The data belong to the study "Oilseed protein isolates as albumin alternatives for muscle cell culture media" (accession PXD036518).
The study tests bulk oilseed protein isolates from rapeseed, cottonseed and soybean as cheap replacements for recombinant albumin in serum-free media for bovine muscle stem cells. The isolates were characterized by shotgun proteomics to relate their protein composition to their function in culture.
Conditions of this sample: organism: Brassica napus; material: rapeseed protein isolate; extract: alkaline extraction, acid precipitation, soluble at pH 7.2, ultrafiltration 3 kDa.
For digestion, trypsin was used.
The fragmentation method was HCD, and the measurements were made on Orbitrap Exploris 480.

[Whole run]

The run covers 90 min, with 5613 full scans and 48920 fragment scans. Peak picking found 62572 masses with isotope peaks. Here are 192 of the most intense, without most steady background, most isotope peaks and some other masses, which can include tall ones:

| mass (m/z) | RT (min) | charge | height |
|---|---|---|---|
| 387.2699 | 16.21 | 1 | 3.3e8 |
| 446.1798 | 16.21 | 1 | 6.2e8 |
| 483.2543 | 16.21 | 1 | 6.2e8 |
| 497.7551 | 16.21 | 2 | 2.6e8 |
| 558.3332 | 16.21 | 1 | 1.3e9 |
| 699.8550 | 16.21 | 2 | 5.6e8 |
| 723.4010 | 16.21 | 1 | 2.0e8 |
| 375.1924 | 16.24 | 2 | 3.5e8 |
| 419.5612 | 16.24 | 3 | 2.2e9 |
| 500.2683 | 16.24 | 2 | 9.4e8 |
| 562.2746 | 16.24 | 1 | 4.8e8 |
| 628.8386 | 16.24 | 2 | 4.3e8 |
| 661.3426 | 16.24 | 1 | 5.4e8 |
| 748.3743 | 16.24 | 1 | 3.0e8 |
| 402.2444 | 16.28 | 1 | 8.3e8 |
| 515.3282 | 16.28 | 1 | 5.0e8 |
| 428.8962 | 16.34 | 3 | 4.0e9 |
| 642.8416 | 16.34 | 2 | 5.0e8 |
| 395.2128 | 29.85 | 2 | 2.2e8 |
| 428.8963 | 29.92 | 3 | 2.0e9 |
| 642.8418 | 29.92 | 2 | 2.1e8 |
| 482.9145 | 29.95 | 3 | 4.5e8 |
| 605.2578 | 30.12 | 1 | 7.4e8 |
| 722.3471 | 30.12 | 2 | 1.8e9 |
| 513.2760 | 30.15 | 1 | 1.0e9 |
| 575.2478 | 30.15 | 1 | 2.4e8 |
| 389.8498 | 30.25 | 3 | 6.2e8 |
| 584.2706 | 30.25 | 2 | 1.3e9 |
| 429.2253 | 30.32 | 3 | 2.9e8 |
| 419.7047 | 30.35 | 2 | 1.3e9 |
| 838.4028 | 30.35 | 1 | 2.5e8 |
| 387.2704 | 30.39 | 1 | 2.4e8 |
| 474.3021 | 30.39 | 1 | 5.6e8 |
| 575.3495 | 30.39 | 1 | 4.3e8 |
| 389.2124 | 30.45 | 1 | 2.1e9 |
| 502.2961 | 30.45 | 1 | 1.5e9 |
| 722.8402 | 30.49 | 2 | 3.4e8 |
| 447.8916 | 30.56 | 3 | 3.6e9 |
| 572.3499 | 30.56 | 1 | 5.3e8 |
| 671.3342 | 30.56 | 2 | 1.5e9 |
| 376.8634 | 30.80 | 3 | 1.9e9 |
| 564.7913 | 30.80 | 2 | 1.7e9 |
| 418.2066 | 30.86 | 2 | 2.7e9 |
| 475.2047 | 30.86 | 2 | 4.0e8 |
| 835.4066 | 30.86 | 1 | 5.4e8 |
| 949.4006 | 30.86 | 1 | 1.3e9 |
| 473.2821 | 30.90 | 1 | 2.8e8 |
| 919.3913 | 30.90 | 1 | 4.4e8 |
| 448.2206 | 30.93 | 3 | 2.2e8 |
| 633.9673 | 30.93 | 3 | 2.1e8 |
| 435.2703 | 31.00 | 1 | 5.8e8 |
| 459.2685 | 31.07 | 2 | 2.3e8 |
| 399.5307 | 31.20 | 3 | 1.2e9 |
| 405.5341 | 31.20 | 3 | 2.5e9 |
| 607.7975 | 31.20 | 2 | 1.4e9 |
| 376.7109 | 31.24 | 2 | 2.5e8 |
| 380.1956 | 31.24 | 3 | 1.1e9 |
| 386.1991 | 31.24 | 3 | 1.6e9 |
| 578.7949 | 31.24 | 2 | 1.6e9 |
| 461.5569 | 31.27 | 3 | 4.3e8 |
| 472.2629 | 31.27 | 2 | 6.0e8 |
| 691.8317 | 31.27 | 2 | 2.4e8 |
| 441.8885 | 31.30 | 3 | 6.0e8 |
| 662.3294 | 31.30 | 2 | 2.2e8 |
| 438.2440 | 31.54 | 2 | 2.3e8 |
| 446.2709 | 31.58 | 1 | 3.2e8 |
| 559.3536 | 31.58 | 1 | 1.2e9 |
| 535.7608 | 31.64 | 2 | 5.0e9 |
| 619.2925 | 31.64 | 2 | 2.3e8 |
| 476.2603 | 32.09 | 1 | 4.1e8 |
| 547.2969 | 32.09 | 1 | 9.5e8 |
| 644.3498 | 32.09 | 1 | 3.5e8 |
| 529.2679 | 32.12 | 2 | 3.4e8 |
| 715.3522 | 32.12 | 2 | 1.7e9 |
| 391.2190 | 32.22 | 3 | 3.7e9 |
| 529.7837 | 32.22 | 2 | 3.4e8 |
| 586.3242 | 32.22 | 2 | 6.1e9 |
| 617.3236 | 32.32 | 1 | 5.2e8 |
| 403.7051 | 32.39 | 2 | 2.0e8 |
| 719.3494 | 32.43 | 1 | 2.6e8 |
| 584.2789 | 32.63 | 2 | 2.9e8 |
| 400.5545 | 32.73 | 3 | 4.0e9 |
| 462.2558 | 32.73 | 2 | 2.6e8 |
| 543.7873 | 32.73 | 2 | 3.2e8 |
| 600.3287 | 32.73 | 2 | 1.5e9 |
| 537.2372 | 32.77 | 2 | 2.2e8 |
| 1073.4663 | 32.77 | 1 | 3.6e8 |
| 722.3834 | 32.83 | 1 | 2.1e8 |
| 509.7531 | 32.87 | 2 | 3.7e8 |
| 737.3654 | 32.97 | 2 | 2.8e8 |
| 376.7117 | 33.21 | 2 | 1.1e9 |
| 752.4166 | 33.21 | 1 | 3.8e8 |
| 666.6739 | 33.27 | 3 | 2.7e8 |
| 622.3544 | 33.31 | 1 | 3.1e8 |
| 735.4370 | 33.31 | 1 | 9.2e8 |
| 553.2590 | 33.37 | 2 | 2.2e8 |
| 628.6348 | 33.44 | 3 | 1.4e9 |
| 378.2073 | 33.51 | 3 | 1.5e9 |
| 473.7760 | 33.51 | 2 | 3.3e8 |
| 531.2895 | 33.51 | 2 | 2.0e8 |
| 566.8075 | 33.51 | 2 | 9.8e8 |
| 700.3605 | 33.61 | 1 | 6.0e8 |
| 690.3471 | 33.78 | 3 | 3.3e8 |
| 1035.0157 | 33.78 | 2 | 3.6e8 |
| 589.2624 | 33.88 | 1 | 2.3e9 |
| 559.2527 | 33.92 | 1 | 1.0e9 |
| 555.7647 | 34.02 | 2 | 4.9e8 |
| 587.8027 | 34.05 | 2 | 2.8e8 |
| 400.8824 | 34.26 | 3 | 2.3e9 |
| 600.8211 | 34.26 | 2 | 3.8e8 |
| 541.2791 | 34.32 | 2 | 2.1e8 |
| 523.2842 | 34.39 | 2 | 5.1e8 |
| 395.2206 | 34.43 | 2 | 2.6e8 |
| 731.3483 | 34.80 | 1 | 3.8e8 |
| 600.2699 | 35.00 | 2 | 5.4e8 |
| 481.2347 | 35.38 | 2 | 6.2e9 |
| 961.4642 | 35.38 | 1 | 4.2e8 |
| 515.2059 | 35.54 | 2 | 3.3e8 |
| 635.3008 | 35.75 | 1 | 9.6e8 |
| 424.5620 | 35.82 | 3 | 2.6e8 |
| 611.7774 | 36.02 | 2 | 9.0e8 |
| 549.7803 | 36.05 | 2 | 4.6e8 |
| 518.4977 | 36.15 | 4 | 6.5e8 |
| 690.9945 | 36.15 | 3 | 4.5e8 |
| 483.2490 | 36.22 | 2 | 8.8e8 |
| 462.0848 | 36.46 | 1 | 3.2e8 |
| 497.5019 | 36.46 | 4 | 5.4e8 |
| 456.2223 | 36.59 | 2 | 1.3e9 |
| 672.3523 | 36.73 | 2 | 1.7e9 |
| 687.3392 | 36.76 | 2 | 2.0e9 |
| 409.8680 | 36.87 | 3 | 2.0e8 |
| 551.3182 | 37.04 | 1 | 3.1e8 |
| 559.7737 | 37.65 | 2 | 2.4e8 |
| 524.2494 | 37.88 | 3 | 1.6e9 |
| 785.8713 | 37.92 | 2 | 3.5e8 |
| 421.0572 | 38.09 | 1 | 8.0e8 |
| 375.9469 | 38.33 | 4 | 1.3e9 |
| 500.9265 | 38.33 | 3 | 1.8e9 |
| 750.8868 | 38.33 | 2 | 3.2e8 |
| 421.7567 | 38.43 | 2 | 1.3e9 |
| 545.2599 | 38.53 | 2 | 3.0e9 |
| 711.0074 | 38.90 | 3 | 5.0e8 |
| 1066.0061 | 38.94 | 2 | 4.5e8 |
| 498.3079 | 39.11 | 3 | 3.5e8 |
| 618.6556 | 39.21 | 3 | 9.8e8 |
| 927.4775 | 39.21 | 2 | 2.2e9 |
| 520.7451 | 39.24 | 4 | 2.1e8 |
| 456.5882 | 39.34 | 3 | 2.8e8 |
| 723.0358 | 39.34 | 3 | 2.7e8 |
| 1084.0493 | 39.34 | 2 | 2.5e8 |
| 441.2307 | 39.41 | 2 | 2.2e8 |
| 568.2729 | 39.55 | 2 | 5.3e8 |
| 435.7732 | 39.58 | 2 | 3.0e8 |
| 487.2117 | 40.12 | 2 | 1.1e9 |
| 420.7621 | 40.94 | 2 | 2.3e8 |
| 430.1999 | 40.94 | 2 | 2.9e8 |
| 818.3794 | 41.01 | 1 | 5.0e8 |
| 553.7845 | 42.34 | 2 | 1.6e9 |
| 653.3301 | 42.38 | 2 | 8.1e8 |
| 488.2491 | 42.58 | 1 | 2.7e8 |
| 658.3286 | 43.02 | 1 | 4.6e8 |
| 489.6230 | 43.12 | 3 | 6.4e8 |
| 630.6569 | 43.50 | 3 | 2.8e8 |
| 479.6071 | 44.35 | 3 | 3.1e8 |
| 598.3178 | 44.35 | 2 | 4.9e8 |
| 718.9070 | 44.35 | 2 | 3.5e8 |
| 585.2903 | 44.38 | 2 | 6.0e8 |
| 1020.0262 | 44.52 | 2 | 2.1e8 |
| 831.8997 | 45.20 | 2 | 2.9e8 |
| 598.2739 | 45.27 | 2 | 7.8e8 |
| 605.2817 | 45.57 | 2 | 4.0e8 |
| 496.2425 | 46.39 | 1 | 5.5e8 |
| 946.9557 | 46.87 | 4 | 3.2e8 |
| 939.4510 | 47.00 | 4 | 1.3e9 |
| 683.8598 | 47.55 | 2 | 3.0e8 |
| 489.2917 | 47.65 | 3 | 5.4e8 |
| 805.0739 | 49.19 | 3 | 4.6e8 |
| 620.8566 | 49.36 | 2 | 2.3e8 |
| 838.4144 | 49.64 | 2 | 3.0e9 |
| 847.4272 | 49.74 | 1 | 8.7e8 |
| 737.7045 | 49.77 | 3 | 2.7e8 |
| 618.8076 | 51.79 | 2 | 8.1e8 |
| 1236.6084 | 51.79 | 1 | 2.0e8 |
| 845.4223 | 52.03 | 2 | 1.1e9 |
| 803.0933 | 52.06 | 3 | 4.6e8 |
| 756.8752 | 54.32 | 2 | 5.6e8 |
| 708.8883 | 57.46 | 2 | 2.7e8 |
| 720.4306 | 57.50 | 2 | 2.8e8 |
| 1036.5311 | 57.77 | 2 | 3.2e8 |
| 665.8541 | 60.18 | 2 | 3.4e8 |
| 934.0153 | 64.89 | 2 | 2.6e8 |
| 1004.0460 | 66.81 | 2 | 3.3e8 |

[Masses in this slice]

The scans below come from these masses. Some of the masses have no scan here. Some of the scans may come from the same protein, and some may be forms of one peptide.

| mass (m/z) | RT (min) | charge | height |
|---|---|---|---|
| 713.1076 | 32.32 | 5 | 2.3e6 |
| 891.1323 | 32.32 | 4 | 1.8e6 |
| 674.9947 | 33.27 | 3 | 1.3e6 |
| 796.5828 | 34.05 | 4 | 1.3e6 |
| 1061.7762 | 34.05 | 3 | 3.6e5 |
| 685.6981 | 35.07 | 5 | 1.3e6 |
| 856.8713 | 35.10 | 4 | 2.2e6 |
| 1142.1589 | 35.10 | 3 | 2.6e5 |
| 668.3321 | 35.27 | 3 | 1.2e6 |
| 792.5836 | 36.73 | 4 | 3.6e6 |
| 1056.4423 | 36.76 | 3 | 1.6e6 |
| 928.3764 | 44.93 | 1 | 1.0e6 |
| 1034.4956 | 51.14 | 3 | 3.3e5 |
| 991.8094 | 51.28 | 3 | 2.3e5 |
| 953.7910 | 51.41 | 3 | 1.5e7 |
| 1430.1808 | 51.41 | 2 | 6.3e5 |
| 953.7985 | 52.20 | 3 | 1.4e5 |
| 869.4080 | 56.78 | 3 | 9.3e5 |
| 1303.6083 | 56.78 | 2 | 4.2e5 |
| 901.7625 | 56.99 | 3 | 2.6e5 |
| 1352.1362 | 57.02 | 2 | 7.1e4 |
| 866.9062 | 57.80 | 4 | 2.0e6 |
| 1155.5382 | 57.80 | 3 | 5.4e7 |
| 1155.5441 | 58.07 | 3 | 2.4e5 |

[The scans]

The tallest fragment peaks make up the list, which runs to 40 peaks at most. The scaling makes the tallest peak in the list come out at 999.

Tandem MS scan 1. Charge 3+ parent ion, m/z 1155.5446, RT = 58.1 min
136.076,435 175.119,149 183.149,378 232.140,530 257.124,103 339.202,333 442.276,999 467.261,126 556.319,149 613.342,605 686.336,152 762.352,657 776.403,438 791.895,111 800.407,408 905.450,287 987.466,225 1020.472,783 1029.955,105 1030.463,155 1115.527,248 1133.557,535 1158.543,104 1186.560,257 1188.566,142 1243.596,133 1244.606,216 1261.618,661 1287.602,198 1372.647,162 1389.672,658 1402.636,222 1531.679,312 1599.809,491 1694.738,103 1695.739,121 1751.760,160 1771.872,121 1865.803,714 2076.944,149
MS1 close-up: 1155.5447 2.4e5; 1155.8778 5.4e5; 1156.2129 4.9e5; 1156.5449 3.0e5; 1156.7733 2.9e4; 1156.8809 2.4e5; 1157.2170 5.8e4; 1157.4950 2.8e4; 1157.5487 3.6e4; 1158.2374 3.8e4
Ion assignments: 136.076 [Imm-Y], 175.119 [y1], 232.140 [y2], 257.124 [int QQ], 339.202 [int PIQ], 442.276 [y4], 467.261 [int PIQQ], 556.319 [y5], 613.342 [y6], 686.336 [y12-H2O²⁺], 762.352 [b6], 776.403 [y7], 791.895 [y14-NH3²⁺], 800.407 [y14²⁺], 905.450 [y8], 987.466 [b9], 1020.472 [y9], 1029.955 [b19-NH3²⁺], 1030.463 [b19-NH3²⁺ iso1], 1115.527 [b10], 1133.557 [y10], 1186.560 [b11], 1243.596 [y11-H2O], 1261.618 [y11], 1287.602 [b12], 1372.647 [y12-NH3], 1389.672 [y12], 1402.636 [b13], 1531.679 [b14], 1599.809 [y14], 1694.738 [b15], 1695.739 [b15 iso1], 1751.760 [b16], 1865.803 [b17]
Candidate sequences:
  (+42.01)-ASYQNRPGAQATDEYGNPIQQLDEYGNPIGR (almost certain)
Protein: hypothetical protein (DARMORV10_A09P10080.1, A0A816NPL7)

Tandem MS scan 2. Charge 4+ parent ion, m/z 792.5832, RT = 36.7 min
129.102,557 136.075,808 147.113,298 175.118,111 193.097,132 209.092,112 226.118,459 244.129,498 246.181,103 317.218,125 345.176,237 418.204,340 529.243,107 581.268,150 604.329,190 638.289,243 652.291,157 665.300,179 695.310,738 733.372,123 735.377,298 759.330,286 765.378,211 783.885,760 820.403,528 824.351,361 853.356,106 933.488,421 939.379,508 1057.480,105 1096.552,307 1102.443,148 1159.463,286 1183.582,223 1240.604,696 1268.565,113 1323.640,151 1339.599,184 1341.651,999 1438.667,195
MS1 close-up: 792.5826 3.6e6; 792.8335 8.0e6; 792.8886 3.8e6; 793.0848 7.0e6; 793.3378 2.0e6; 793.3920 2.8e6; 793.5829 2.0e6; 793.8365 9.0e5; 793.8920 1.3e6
Ion assignments: 136.075 [Imm-Y], 175.118 [y1], 418.204 [y4], 529.243 [b10²⁺], 581.268 [y5], 638.289 [y6], 665.300 [b13²⁺], 695.310 [y7], 759.330 [b15²⁺], 824.351 [y8], 853.356 [b17²⁺], 939.379 [y9], 1057.480 [b10], 1102.443 [y10], 1159.463 [y11]
Candidate sequences:
  LPGHHDQSGQSQGMGMGTTTGYDEGGYGGER (highly likely)
Protein: a variant or close relative of hypothetical protein (DARMORV10_A09P10080.1, A0A816NPL7)
Probably mixed in: DKTGSYLSETGEAVK, 2+, precursor 792.89. Ions: 147.113 [y1], 244.129 [b2], 246.181 [y2], 317.218 [y3], 345.176 [b3], 604.329 [y6], 652.291 [b6], 733.372 [y7], 765.378 [b7], 820.403 [y8], 933.488 [y9], 1096.552 [y10], 1183.582 [y11], 1240.604 [y12], 1268.565 [b12], 1339.599 [b13], 1341.651 [y13], 1438.667 [b14]

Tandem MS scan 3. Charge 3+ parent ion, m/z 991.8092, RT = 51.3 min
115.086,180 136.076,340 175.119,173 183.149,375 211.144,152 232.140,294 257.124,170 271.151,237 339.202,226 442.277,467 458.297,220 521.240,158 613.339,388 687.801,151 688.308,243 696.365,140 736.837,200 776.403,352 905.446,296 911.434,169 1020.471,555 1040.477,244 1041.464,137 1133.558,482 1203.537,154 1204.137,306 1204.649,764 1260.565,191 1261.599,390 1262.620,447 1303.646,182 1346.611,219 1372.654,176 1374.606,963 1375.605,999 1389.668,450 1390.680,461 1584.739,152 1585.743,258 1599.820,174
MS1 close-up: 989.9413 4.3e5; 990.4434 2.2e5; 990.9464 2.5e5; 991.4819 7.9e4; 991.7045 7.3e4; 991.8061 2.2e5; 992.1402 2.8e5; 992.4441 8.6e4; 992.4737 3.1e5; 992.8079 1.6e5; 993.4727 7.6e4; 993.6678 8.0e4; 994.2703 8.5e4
Relative to scan 1, the neutral mass is about 491.21 Da lighter. The peaks in common include scan 1's y4, y6, y7, y8, y9, y10, y12 and y14. Moved by the same mass: that scan's b6 to 271.151 (b2 here), b13 to 911.434 (b9 here), b14 to 1040.477 (b10 here), b15 to 1203.537 (b11 here), b16 to 1260.565 (b12 here).
Ion assignments: 136.076 [Imm-Y], 175.119 [y1], 183.149 [int PI-CO], 211.144 [int PI], 232.140 [y2], 257.124 [int QQ], 271.151 [b2], 339.202 [int PIQ], 442.277 [y4], 613.339 [y6], 687.801 [b13²⁺], 688.308 [b13²⁺ iso1], 776.403 [y7], 905.446 [y8], 911.434 [b9], 1020.471 [y9], 1040.477 [b10], 1133.558 [y10], 1203.537 [b11], 1260.565 [b12], 1346.611 [a13], 1372.654 [y12-NH3], 1374.606 [b13], 1375.605 [b13 iso1], 1389.668 [y12], 1390.680 [y12 iso1], 1584.739 [b15], 1585.743 [b15 iso1], 1599.820 [y14]
Candidate sequences:
  NRPGAQATDEYGNPIQQLDEYGNPIGR (almost certain)
Protein: hypothetical protein (DARMORV10_A09P10080.1, A0A816NPL7)

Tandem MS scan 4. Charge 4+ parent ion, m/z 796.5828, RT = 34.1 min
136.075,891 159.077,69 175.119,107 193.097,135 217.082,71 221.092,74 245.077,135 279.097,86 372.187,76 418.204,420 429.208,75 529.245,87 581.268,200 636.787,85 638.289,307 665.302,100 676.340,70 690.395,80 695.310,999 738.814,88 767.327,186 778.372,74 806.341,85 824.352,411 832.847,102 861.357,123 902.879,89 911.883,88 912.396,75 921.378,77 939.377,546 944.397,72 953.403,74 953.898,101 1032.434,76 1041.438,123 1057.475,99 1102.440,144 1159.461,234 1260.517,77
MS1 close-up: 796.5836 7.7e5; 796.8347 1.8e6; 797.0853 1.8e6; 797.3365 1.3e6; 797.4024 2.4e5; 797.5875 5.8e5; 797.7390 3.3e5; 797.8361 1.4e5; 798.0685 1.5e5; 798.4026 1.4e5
Relative to scan 2, the neutral mass is about 16.00 Da heavier. Shared peaks include scan 2's y4, y5, y6, y7, y8, y9, y10 and y11. Shifted by that mass, divided by the ion's charge: that scan's b15²⁺ to 767.327, b17²⁺ to 861.357.
Ion assignments: 136.075 [Imm-Y], 159.077 [int GT], 175.119 [y1], 193.097 [int GY-CO], 217.082 [int DE-CO], 221.092 [int GY], 245.077 [int DE], 279.097 [int YD], 418.204 [y4], 529.245 [b10²⁺], 581.268 [y5], 636.787 [b12²⁺], 638.289 [y6], 665.302 [b13²⁺], 695.310 [y7], 738.814 [b14²⁺], 767.327 [b15²⁺], 806.341 [y8-H2O], 824.352 [y8], 832.847 [b16²⁺], 861.357 [b17²⁺], 902.879 [b18-H2O²⁺], 911.883 [b18²⁺], 912.396 [b9-NH3], 921.378 [y9-H2O], 939.377 [y9], 953.403 [b19-H2O²⁺], 953.898 [b19-NH3²⁺], 1032.434 [b21-H2O²⁺], 1041.438 [b21²⁺], 1057.475 [b10], 1102.440 [y10], 1159.461 [y11], 1260.517 [y12]
Candidate sequences:
  LPGHHDQSGQSQGM(+15.99)GMGTTTGYDEGGYGGER (almost certain)
Protein: a variant or close relative of hypothetical protein (DARMORV10_A09P10080.1, A0A816NPL7)

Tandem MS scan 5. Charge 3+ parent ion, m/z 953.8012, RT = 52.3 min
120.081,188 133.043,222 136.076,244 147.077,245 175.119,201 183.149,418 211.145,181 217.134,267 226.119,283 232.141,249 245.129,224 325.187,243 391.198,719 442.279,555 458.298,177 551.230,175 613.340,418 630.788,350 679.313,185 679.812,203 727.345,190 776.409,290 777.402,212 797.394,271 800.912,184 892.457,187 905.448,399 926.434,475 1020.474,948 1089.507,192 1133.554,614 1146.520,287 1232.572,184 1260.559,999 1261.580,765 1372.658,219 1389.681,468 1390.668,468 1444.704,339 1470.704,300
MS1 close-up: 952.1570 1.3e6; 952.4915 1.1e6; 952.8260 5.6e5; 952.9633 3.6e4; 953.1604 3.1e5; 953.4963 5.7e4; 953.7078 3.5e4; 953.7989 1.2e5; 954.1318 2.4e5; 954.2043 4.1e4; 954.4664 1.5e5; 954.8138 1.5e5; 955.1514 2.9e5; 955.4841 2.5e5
Compared with scan 3, this peptide measures about 114.02 Da lighter. Shared peaks include scan 3's y2, y4, y6, y7, y8, y9, y10 and y12. Moved by the same mass: that scan's b9 to 797.394 (b8 here), b10 to 926.434 (b9 here), b11 to 1089.507 (b10 here), b12 to 1146.520 (b11 here), b13 to 1260.559 (b12 here).
Ion assignments: 136.076 [Imm-Y], 175.119 [y1], 183.149 [int PI-CO], 211.145 [int PI], 226.119 [int PGA], 232.141 [y2], 325.187 [int NPI], 442.279 [y4], 613.340 [y6], 630.788 [b12²⁺], 679.313 [b13²⁺], 679.812 [b13²⁺ iso1], 727.345 [b14-NH3²⁺], 776.409 [y7], 797.394 [b8], 905.448 [y8], 926.434 [b9], 1020.474 [y9], 1089.507 [b10], 1133.554 [y10], 1146.520 [b11], 1232.572 [a12], 1260.559 [b12], 1372.658 [y12-NH3], 1389.681 [y12], 1470.704 [b14]
Candidate sequences:
  RPGAQATDEYGNPIQQLDEYGNPIGR (highly likely)
Protein: hypothetical protein (DARMORV10_A09P10080.1, A0A816NPL7)

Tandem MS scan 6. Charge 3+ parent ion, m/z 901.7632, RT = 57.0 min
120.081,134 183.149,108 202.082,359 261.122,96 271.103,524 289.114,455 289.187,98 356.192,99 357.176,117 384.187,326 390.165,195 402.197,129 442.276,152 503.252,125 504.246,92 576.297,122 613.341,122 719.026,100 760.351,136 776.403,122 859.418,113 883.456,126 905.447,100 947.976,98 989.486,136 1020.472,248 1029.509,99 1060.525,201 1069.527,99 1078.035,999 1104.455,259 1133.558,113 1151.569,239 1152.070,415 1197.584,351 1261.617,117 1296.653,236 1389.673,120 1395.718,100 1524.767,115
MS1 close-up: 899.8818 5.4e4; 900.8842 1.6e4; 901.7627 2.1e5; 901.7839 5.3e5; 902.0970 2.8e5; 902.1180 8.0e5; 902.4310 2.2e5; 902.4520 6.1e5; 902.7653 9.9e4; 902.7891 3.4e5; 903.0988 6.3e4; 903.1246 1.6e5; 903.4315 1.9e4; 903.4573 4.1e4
Against scan 5, the neutral mass is about 156.11 Da lighter. Recurring here: that scan's y4, y6, y7, y8, y9, y10 and y12. Shifted by that mass: that scan's b12 to 1104.455 (b11 here).
Ion assignments: 442.276 [y4], 613.341 [y6], 776.403 [y7], 905.447 [y8], 1020.472 [y9], 1104.455 [b11], 1133.558 [y10], 1261.617 [y11], 1389.673 [y12]
Candidate sequences:
  PGAQATDEYGNPIQQLDEYGNPIGR (highly likely)
Protein: hypothetical protein (DARMORV10_A09P10080.1, A0A816NPL7)

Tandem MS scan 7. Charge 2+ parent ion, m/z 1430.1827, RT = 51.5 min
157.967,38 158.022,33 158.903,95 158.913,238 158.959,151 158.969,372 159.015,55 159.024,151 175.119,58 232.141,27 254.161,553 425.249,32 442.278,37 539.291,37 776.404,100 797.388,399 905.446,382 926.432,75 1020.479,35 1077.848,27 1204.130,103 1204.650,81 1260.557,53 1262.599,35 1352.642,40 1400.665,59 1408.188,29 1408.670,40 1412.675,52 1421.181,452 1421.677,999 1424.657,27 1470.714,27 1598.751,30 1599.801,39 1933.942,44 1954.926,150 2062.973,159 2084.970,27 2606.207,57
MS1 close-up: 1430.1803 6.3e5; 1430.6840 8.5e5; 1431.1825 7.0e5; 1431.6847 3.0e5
The same neutral mass as scan 5, at another charge. The peaks in common include scan 5's b9, b12, y1, y2, y4, y7, y8 and y9.
Ion assignments: 175.119 [y1], 232.141 [y2], 254.161 [b2], 425.249 [y4-NH3], 442.278 [y4], 539.291 [y5-NH3], 776.404 [y7], 797.388 [b8], 905.446 [y8], 926.432 [b9], 1020.479 [y9], 1260.557 [b12], 1421.181 [precursor-H2O²⁺], 1421.677 [precursor-NH3²⁺], 1598.751 [b15], 1599.801 [y14], 1933.942 [y17], 1954.926 [b18], 2062.973 [y18], 2606.207 [y24]
Candidate sequences:
  RPGAQATDEYGNPIQQLDEYGNPIGR (highly likely)
Protein: hypothetical protein (DARMORV10_A09P10080.1, A0A816NPL7)

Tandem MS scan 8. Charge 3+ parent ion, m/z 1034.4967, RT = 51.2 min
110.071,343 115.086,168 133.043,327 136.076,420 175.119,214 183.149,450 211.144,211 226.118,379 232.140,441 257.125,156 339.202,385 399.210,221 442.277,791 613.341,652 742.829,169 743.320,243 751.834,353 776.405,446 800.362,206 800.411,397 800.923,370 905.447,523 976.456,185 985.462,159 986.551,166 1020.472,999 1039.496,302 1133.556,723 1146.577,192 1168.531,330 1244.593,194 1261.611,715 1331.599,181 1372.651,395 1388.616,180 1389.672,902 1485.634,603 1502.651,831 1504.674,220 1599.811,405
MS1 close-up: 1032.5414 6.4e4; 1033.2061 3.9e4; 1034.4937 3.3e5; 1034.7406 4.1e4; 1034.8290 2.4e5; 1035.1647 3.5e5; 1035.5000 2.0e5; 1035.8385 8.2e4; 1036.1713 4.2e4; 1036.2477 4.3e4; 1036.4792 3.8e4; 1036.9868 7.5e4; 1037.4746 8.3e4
Compared with scan 3, the neutral mass is about 128.06 Da heavier. Recurring here: scan 3's y4, y6, y7, y8, y9, y10, y12 and y14. Shifted by that mass: that scan's b2 to 399.210 (b3 here), b9 to 1039.496 (b10 here), b10 to 1168.531 (b11 here), b11 to 1331.599 (b12 here), b12 to 1388.616 (b13 here).
Ion assignments: 136.076 [Imm-Y], 175.119 [y1], 183.149 [int PI-CO], 211.144 [int PI], 226.118 [int PGA], 232.140 [y2], 257.125 [int QQ], 339.202 [int PIQ], 399.210 [b3], 442.277 [y4], 613.341 [y6], 742.829 [b14-H2O²⁺], 743.320 [b14-NH3²⁺], 751.834 [b14²⁺], 776.405 [y7], 800.362 [b15²⁺], 800.411 [y14²⁺], 905.447 [y8], 976.456 [b18-NH3²⁺], 1020.472 [y9], 1039.496 [b10], 1133.556 [y10], 1168.531 [b11], 1244.593 [y11-NH3], 1261.611 [y11], 1331.599 [b12], 1372.651 [y12-NH3], 1388.616 [b13], 1389.672 [y12], 1485.634 [b14-NH3], 1502.651 [b14], 1599.811 [y14]
Candidate sequences:
  QNRPGAQATDEYGNPIQQLDEYGNPIGR (almost certain)
Protein: hypothetical protein (DARMORV10_A09P10080.1, A0A816NPL7)

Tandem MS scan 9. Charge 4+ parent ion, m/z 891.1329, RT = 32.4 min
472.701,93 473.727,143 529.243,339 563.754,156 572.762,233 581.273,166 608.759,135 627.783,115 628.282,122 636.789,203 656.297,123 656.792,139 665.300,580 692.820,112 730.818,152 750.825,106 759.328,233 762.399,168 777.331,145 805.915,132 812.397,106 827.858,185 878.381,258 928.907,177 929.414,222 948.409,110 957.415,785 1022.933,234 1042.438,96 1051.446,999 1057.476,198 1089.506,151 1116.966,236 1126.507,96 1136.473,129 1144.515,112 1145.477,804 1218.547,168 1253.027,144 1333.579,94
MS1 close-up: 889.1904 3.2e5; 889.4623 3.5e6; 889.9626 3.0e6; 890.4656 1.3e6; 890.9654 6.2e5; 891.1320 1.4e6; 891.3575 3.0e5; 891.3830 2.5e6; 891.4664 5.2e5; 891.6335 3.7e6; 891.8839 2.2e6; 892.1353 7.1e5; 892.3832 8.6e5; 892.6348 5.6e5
Relative to scan 2, this peptide measures about 394.20 Da heavier. Recurring here: scan 2's b10, b10²⁺, b13²⁺ and b15²⁺. Moved by the same mass: scan 2's y4 to 812.397 (y7 here), y7 to 1089.506 (y10 here), y8 to 1218.547 (y11 here), y9 to 1333.579 (y12 here).
Ion assignments: 529.243 [b10²⁺], 563.754 [b11-H2O²⁺], 572.762 [b11²⁺], 627.783 [b12-H2O²⁺], 628.282 [b12-NH3²⁺], 636.789 [b12²⁺], 656.297 [b13-H2O²⁺], 656.792 [b13-NH3²⁺], 665.300 [b13²⁺], 730.818 [b14²⁺], 750.825 [b15-NH3²⁺], 759.328 [b15²⁺], 777.331 [y14²⁺], 812.397 [y7], 827.858 [y15²⁺], 878.381 [y16²⁺], 928.907 [y17²⁺], 929.414 [b9], 948.409 [y18-H2O²⁺], 957.415 [y18²⁺], 1022.933 [y19²⁺], 1042.438 [y20-H2O²⁺], 1051.446 [y20²⁺], 1057.476 [b10], 1089.506 [y10], 1116.966 [y21²⁺], 1126.507 [b11-H2O], 1136.473 [y22-H2O²⁺], 1144.515 [b11], 1145.477 [y22²⁺], 1218.547 [y11], 1253.027 [y24²⁺], 1333.579 [y12]
Candidate sequences:
  LPGHHDQSGQSQGMGMGTTTGYDEGGYGGERHEK (highly likely)
Protein: a variant or close relative of hypothetical protein (DARMORV10_A09P10080.1, A0A816NPL7)

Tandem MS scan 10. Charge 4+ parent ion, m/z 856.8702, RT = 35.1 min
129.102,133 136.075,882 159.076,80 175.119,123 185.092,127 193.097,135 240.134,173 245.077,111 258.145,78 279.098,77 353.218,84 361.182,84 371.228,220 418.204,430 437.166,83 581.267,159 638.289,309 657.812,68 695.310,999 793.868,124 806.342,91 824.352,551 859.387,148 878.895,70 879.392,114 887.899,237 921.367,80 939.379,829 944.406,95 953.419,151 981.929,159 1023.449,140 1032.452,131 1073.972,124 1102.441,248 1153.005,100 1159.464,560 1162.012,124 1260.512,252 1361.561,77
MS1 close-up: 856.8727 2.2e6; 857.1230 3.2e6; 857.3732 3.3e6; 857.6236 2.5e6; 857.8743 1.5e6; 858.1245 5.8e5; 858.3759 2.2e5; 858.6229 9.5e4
Relative to scan 2, this peptide measures about 257.15 Da heavier. Recurring here: that scan's y4, y5, y6, y7, y8, y9, y10 and y11. Shifted by that mass, divided by the ion's charge: scan 2's b10²⁺ to 657.812 (b12²⁺ here), b13²⁺ to 793.868 (b15²⁺ here), b15²⁺ to 887.899 (b17²⁺ here), b17²⁺ to 981.929 (b19²⁺ here).
Ion assignments: 136.075 [Imm-Y], 159.076 [int GT], 175.119 [y1], 240.134 [b2-H2O], 245.077 [int DE], 258.145 [b2], 279.098 [int YD], 353.218 [b3-H2O], 361.182 [y3], 371.228 [b3], 418.204 [y4], 437.166 [int TGYD], 581.267 [y5], 638.289 [y6], 657.812 [b12²⁺], 695.310 [y7], 793.868 [b15²⁺], 806.342 [y8-H2O], 824.352 [y8], 859.387 [b16²⁺], 878.895 [b17-H2O²⁺], 879.392 [b17-NH3²⁺], 887.899 [b17²⁺], 921.367 [y9-H2O], 939.379 [y9], 944.406 [b18-H2O²⁺], 953.419 [b18²⁺], 981.929 [b19²⁺], 1023.449 [b20-H2O²⁺], 1032.452 [b20²⁺], 1073.972 [b21-H2O²⁺], 1102.441 [y10], 1153.005 [b23-H2O²⁺], 1159.464 [y11], 1162.012 [b23²⁺], 1260.512 [y12], 1361.561 [y13]
Candidate sequences:
  EKLPGHHDQSGQSQGMGMGTTTGYDEGGYGGER (almost certain)
Protein: a variant or close relative of hypothetical protein (DARMORV10_A09P10080.1, A0A816NPL7)

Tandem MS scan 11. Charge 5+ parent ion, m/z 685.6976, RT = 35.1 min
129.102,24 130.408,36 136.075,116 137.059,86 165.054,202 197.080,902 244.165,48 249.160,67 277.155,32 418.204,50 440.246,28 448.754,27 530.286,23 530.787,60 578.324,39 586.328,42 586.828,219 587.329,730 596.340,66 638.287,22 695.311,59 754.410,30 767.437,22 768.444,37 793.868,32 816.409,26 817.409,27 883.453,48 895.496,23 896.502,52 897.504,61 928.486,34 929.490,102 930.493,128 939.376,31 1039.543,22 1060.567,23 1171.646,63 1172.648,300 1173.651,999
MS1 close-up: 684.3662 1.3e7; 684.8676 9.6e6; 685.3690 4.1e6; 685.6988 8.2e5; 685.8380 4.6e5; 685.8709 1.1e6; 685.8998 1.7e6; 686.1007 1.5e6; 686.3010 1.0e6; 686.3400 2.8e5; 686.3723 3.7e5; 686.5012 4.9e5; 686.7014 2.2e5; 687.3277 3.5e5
Same neutral mass as scan 10, at another charge and at about the same time. Shared peaks include that scan's b15²⁺, y4, y6, y7 and y9.
Ion assignments: 136.075 [Imm-Y], 418.204 [y4], 638.287 [y6], 695.311 [y7], 793.868 [b15²⁺], 939.376 [y9]
Candidate sequences:
  EKLPGHHDQSGQSQGMGMGTTTGYDEGGYGGER (about even)
Protein: a variant or close relative of hypothetical protein (DARMORV10_A09P10080.1, A0A816NPL7), if the peptide is right

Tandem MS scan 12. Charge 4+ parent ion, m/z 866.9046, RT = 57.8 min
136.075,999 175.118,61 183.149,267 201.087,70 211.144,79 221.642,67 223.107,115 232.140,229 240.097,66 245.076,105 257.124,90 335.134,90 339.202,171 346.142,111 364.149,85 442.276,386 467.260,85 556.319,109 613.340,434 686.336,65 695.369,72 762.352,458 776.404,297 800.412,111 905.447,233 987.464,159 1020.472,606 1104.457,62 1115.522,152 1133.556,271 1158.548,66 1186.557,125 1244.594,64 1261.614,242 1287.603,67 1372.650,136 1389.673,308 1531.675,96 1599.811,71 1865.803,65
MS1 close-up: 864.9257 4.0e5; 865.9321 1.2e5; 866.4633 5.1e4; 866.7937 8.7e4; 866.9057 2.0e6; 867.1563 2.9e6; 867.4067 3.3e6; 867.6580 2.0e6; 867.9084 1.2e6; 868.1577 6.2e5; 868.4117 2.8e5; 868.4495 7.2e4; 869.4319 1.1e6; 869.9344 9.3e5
The same neutral mass as scan 1, at another charge and at about the same time. The peaks in common include that scan's y7, y8, y9, y10, y11, y12, y14 and y14²⁺.
Ion assignments: 136.075 [Imm-Y], 175.118 [y1], 183.149 [int PI-CO], 201.087 [b2], 211.144 [int PI], 221.642 [y4²⁺], 232.140 [y2], 245.076 [int DE], 257.124 [int QQ], 335.134 [int YGN], 339.202 [int PIQ], 346.142 [b3-H2O], 364.149 [b3], 442.276 [y4], 467.260 [int PIQQ], 556.319 [y5], 613.340 [y6], 686.336 [y12-H2O²⁺], 695.369 [int PIQQLD], 762.352 [b6], 776.404 [y7], 800.412 [y14²⁺], 905.447 [y8], 987.464 [b9], 1020.472 [y9], 1115.522 [b10], 1133.556 [y10], 1186.557 [b11], 1244.594 [y11-NH3], 1261.614 [y11], 1287.603 [b12], 1372.650 [y12-NH3], 1389.673 [y12], 1531.675 [b14], 1599.811 [y14], 1865.803 [b17]
Candidate sequences:
  (+42.01)-ASYQNRPGAQATDEYGNPIQQLDEYGNPIGR (almost certain)
Protein: hypothetical protein (DARMORV10_A09P10080.1, A0A816NPL7)

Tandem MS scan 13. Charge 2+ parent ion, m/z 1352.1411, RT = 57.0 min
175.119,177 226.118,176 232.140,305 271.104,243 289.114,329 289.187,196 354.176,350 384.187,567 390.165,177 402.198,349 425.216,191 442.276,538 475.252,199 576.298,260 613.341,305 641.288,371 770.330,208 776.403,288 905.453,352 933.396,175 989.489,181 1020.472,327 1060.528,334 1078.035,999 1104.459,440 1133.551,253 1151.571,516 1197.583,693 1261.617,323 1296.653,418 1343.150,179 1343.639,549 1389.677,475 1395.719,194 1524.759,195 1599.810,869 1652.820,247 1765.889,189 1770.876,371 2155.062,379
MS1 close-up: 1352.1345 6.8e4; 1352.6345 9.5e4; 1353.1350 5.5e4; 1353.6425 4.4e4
Same neutral mass as scan 6, at another charge and at about the same time. Shared peaks include that scan's y4, y6, y7, y8, y9, y10, y11 and y12.
Ion assignments: 175.119 [y1], 226.118 [b3], 232.140 [y2], 354.176 [b4], 425.216 [b5], 442.276 [y4], 613.341 [y6], 641.288 [b7], 770.330 [b8], 776.403 [y7], 905.453 [y8], 933.396 [b9], 1020.472 [y9], 1104.459 [b11], 1133.551 [y10], 1261.617 [y11], 1389.677 [y12], 1599.810 [y14], 1770.876 [y16]
Candidate sequences:
  PGAQATDEYGNPIQQLDEYGNPIGR (almost certain)
Protein: hypothetical protein (DARMORV10_A09P10080.1, A0A816NPL7)

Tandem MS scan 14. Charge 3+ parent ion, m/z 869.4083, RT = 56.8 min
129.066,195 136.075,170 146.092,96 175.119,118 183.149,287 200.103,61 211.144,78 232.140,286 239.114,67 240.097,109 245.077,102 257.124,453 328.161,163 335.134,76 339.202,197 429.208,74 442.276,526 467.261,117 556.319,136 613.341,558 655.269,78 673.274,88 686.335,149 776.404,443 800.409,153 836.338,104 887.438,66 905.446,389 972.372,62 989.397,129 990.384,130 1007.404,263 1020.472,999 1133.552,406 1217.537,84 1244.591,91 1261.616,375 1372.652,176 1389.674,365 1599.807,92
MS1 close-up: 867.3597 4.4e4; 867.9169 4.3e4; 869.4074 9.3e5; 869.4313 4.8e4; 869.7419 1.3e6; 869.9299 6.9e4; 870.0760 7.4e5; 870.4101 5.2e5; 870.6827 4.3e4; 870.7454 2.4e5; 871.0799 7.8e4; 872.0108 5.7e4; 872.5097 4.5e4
Against scan 13, this peptide measures about 97.06 Da lighter. The peaks in common include scan 13's y6, y7, y8, y9, y10, y11, y12 and y14. Moved by the same mass: scan 13's b8 to 673.274 (b7 here), b9 to 836.338 (b8 here), b11 to 1007.404 (b10 here).
Ion assignments: 129.066 [b2], 136.075 [Imm-Y], 175.119 [y1], 183.149 [int PI-CO], 200.103 [int AQ], 211.144 [int PI], 232.140 [y2], 239.114 [b3-H2O], 240.097 [b3-NH3], 245.077 [int DE], 257.124 [b3], 328.161 [b4], 335.134 [int YGN], 339.202 [int PIQ], 429.208 [b5], 442.276 [y4], 467.261 [int PIQQ], 556.319 [y5], 613.341 [y6], 655.269 [b7-H2O], 673.274 [b7], 686.335 [y12-H2O²⁺], 776.404 [y7], 800.409 [y14²⁺], 836.338 [b8], 887.438 [y8-H2O], 905.446 [y8], 989.397 [b10-H2O], 990.384 [b10-NH3], 1007.404 [b10], 1020.472 [y9], 1133.552 [y10], 1217.537 [b12], 1244.591 [y11-NH3], 1261.616 [y11], 1372.652 [y12-NH3], 1389.674 [y12], 1599.807 [y14]
Candidate sequences:
  GAQATDEYGNPIQQLDEYGNPIGR (almost certain)
Protein: hypothetical protein (DARMORV10_A09P10080.1, A0A816NPL7)

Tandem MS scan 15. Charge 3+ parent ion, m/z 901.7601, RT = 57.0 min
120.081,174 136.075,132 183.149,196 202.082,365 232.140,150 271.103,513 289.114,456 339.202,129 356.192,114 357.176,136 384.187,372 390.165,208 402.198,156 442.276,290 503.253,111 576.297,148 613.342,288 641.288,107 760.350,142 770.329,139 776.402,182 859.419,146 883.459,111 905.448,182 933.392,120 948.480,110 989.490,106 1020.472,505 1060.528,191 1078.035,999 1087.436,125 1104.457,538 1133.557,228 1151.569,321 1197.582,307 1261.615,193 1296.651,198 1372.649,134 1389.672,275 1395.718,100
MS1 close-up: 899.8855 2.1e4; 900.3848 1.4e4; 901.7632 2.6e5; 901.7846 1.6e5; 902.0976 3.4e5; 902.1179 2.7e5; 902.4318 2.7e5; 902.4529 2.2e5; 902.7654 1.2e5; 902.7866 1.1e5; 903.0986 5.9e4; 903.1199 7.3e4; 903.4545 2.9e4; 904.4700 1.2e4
Same neutral mass as scan 13, at another charge and at about the same time. Recurring here: scan 13's y4, y6, y7, y8, y9, y10, y11 and y12.
Ion assignments: 136.075 [Imm-Y], 232.140 [y2], 339.202 [int PIQ], 357.176 [int QLD], 442.276 [y4], 613.342 [y6], 641.288 [b7], 770.329 [b8], 776.402 [y7], 905.448 [y8], 933.392 [b9], 1020.472 [y9], 1087.436 [b11-NH3], 1104.457 [b11], 1133.557 [y10], 1261.615 [y11], 1372.649 [y12-NH3], 1389.672 [y12]
Candidate sequences:
  PGAQATDEYGNPIQQLDEYGNPIGR (almost certain)
Protein: hypothetical protein (DARMORV10_A09P10080.1, A0A816NPL7)

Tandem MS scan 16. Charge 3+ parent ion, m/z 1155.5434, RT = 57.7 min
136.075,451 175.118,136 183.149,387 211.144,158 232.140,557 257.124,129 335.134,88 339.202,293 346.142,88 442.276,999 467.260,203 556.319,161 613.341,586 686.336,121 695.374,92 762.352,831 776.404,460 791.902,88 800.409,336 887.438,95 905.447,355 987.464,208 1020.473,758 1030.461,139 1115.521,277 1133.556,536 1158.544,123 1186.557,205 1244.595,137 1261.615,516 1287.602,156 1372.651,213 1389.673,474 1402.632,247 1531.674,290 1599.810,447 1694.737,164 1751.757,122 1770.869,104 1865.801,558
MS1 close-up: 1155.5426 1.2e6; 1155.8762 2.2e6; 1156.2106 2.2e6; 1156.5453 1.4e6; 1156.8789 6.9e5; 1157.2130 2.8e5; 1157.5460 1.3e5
The same precursor as scan 1 and at about the same time. The peaks in common include that scan's y7, y8, y9, y10, y11, y12, y14 and y14²⁺.
Ion assignments: 136.075 [Imm-Y], 175.118 [y1], 183.149 [int PI-CO], 211.144 [int PI], 232.140 [y2], 257.124 [int QQ], 335.134 [int YGN], 339.202 [int PIQ], 346.142 [b3-H2O], 442.276 [y4], 467.260 [int PIQQ], 556.319 [y5], 613.341 [y6], 686.336 [y12-H2O²⁺], 695.374 [int PIQQLD], 762.352 [b6], 776.404 [y7], 791.902 [y14-NH3²⁺], 800.409 [y14²⁺], 887.438 [y8-H2O], 905.447 [y8], 987.464 [b9], 1020.473 [y9], 1115.521 [b10], 1133.556 [y10], 1186.557 [b11], 1244.595 [y11-NH3], 1261.615 [y11], 1287.602 [b12], 1372.651 [y12-NH3], 1389.673 [y12], 1402.632 [b13], 1531.674 [b14], 1599.810 [y14], 1694.737 [b15], 1751.757 [b16], 1770.869 [y16], 1865.801 [b17]
Candidate sequences:
  (+42.01)-ASYQNRPGAQATDEYGNPIQQLDEYGNPIGR (almost certain)
Protein: hypothetical protein (DARMORV10_A09P10080.1, A0A816NPL7)

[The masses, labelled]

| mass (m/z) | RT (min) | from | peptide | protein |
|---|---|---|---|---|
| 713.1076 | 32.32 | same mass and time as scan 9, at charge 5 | LPGHHDQSGQSQGMGMGTTTGYDEGGYGGERHEK | a variant or close relative of hypothetical protein (A0A816NPL7) |
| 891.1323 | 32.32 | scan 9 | LPGHHDQSGQSQGMGMGTTTGYDEGGYGGERHEK | a variant or close relative of hypothetical protein (A0A816NPL7) |
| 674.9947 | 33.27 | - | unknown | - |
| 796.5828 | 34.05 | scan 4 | LPGHHDQSGQSQGM(+15.99)GMGTTTGYDEGGYGGER | a variant or close relative of hypothetical protein (A0A816NPL7) |
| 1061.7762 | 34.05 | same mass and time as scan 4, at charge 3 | LPGHHDQSGQSQGM(+15.99)GMGTTTGYDEGGYGGER | a variant or close relative of hypothetical protein (A0A816NPL7) |
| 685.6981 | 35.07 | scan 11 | EKLPGHHDQSGQSQGMGMGTTTGYDEGGYGGER (uncertain) | a variant or close relative of hypothetical protein (A0A816NPL7), if the peptide is right |
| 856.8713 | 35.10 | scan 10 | EKLPGHHDQSGQSQGMGMGTTTGYDEGGYGGER | a variant or close relative of hypothetical protein (A0A816NPL7) |
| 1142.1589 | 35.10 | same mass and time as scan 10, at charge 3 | EKLPGHHDQSGQSQGMGMGTTTGYDEGGYGGER | a variant or close relative of hypothetical protein (A0A816NPL7) |
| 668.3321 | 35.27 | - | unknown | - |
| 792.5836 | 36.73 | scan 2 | LPGHHDQSGQSQGMGMGTTTGYDEGGYGGER | a variant or close relative of hypothetical protein (A0A816NPL7) |
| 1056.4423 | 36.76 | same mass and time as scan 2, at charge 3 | LPGHHDQSGQSQGMGMGTTTGYDEGGYGGER | a variant or close relative of hypothetical protein (A0A816NPL7) |
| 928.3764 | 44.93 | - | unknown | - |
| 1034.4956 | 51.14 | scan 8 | QNRPGAQATDEYGNPIQQLDEYGNPIGR | hypothetical protein (A0A816NPL7) |
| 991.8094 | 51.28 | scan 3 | NRPGAQATDEYGNPIQQLDEYGNPIGR | hypothetical protein (A0A816NPL7) |
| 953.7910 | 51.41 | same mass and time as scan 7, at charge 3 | RPGAQATDEYGNPIQQLDEYGNPIGR | hypothetical protein (A0A816NPL7) |
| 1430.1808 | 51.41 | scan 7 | RPGAQATDEYGNPIQQLDEYGNPIGR | hypothetical protein (A0A816NPL7) |
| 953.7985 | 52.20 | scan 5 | RPGAQATDEYGNPIQQLDEYGNPIGR | hypothetical protein (A0A816NPL7) |
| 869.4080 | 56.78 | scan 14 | GAQATDEYGNPIQQLDEYGNPIGR | hypothetical protein (A0A816NPL7) |
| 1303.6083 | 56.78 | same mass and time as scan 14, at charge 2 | GAQATDEYGNPIQQLDEYGNPIGR | hypothetical protein (A0A816NPL7) |
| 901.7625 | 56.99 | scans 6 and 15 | PGAQATDEYGNPIQQLDEYGNPIGR | hypothetical protein (A0A816NPL7) |
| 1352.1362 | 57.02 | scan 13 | PGAQATDEYGNPIQQLDEYGNPIGR | hypothetical protein (A0A816NPL7) |
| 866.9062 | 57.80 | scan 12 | (+42.01)-ASYQNRPGAQATDEYGNPIQQLDEYGNPIGR | hypothetical protein (A0A816NPL7) |
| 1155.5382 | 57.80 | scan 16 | (+42.01)-ASYQNRPGAQATDEYGNPIQQLDEYGNPIGR | hypothetical protein (A0A816NPL7) |
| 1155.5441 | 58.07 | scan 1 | (+42.01)-ASYQNRPGAQATDEYGNPIQQLDEYGNPIGR | hypothetical protein (A0A816NPL7) |

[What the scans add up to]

- Scans 1, 2, 3, 4, 5, 6, 7, 8, 9, 10, 12, 13, 14, 15 and 16: 9 peptides of hypothetical protein (DARMORV10_A09P10080.1, A0A816NPL7) or of its close relatives. Scan 11 may belong here too.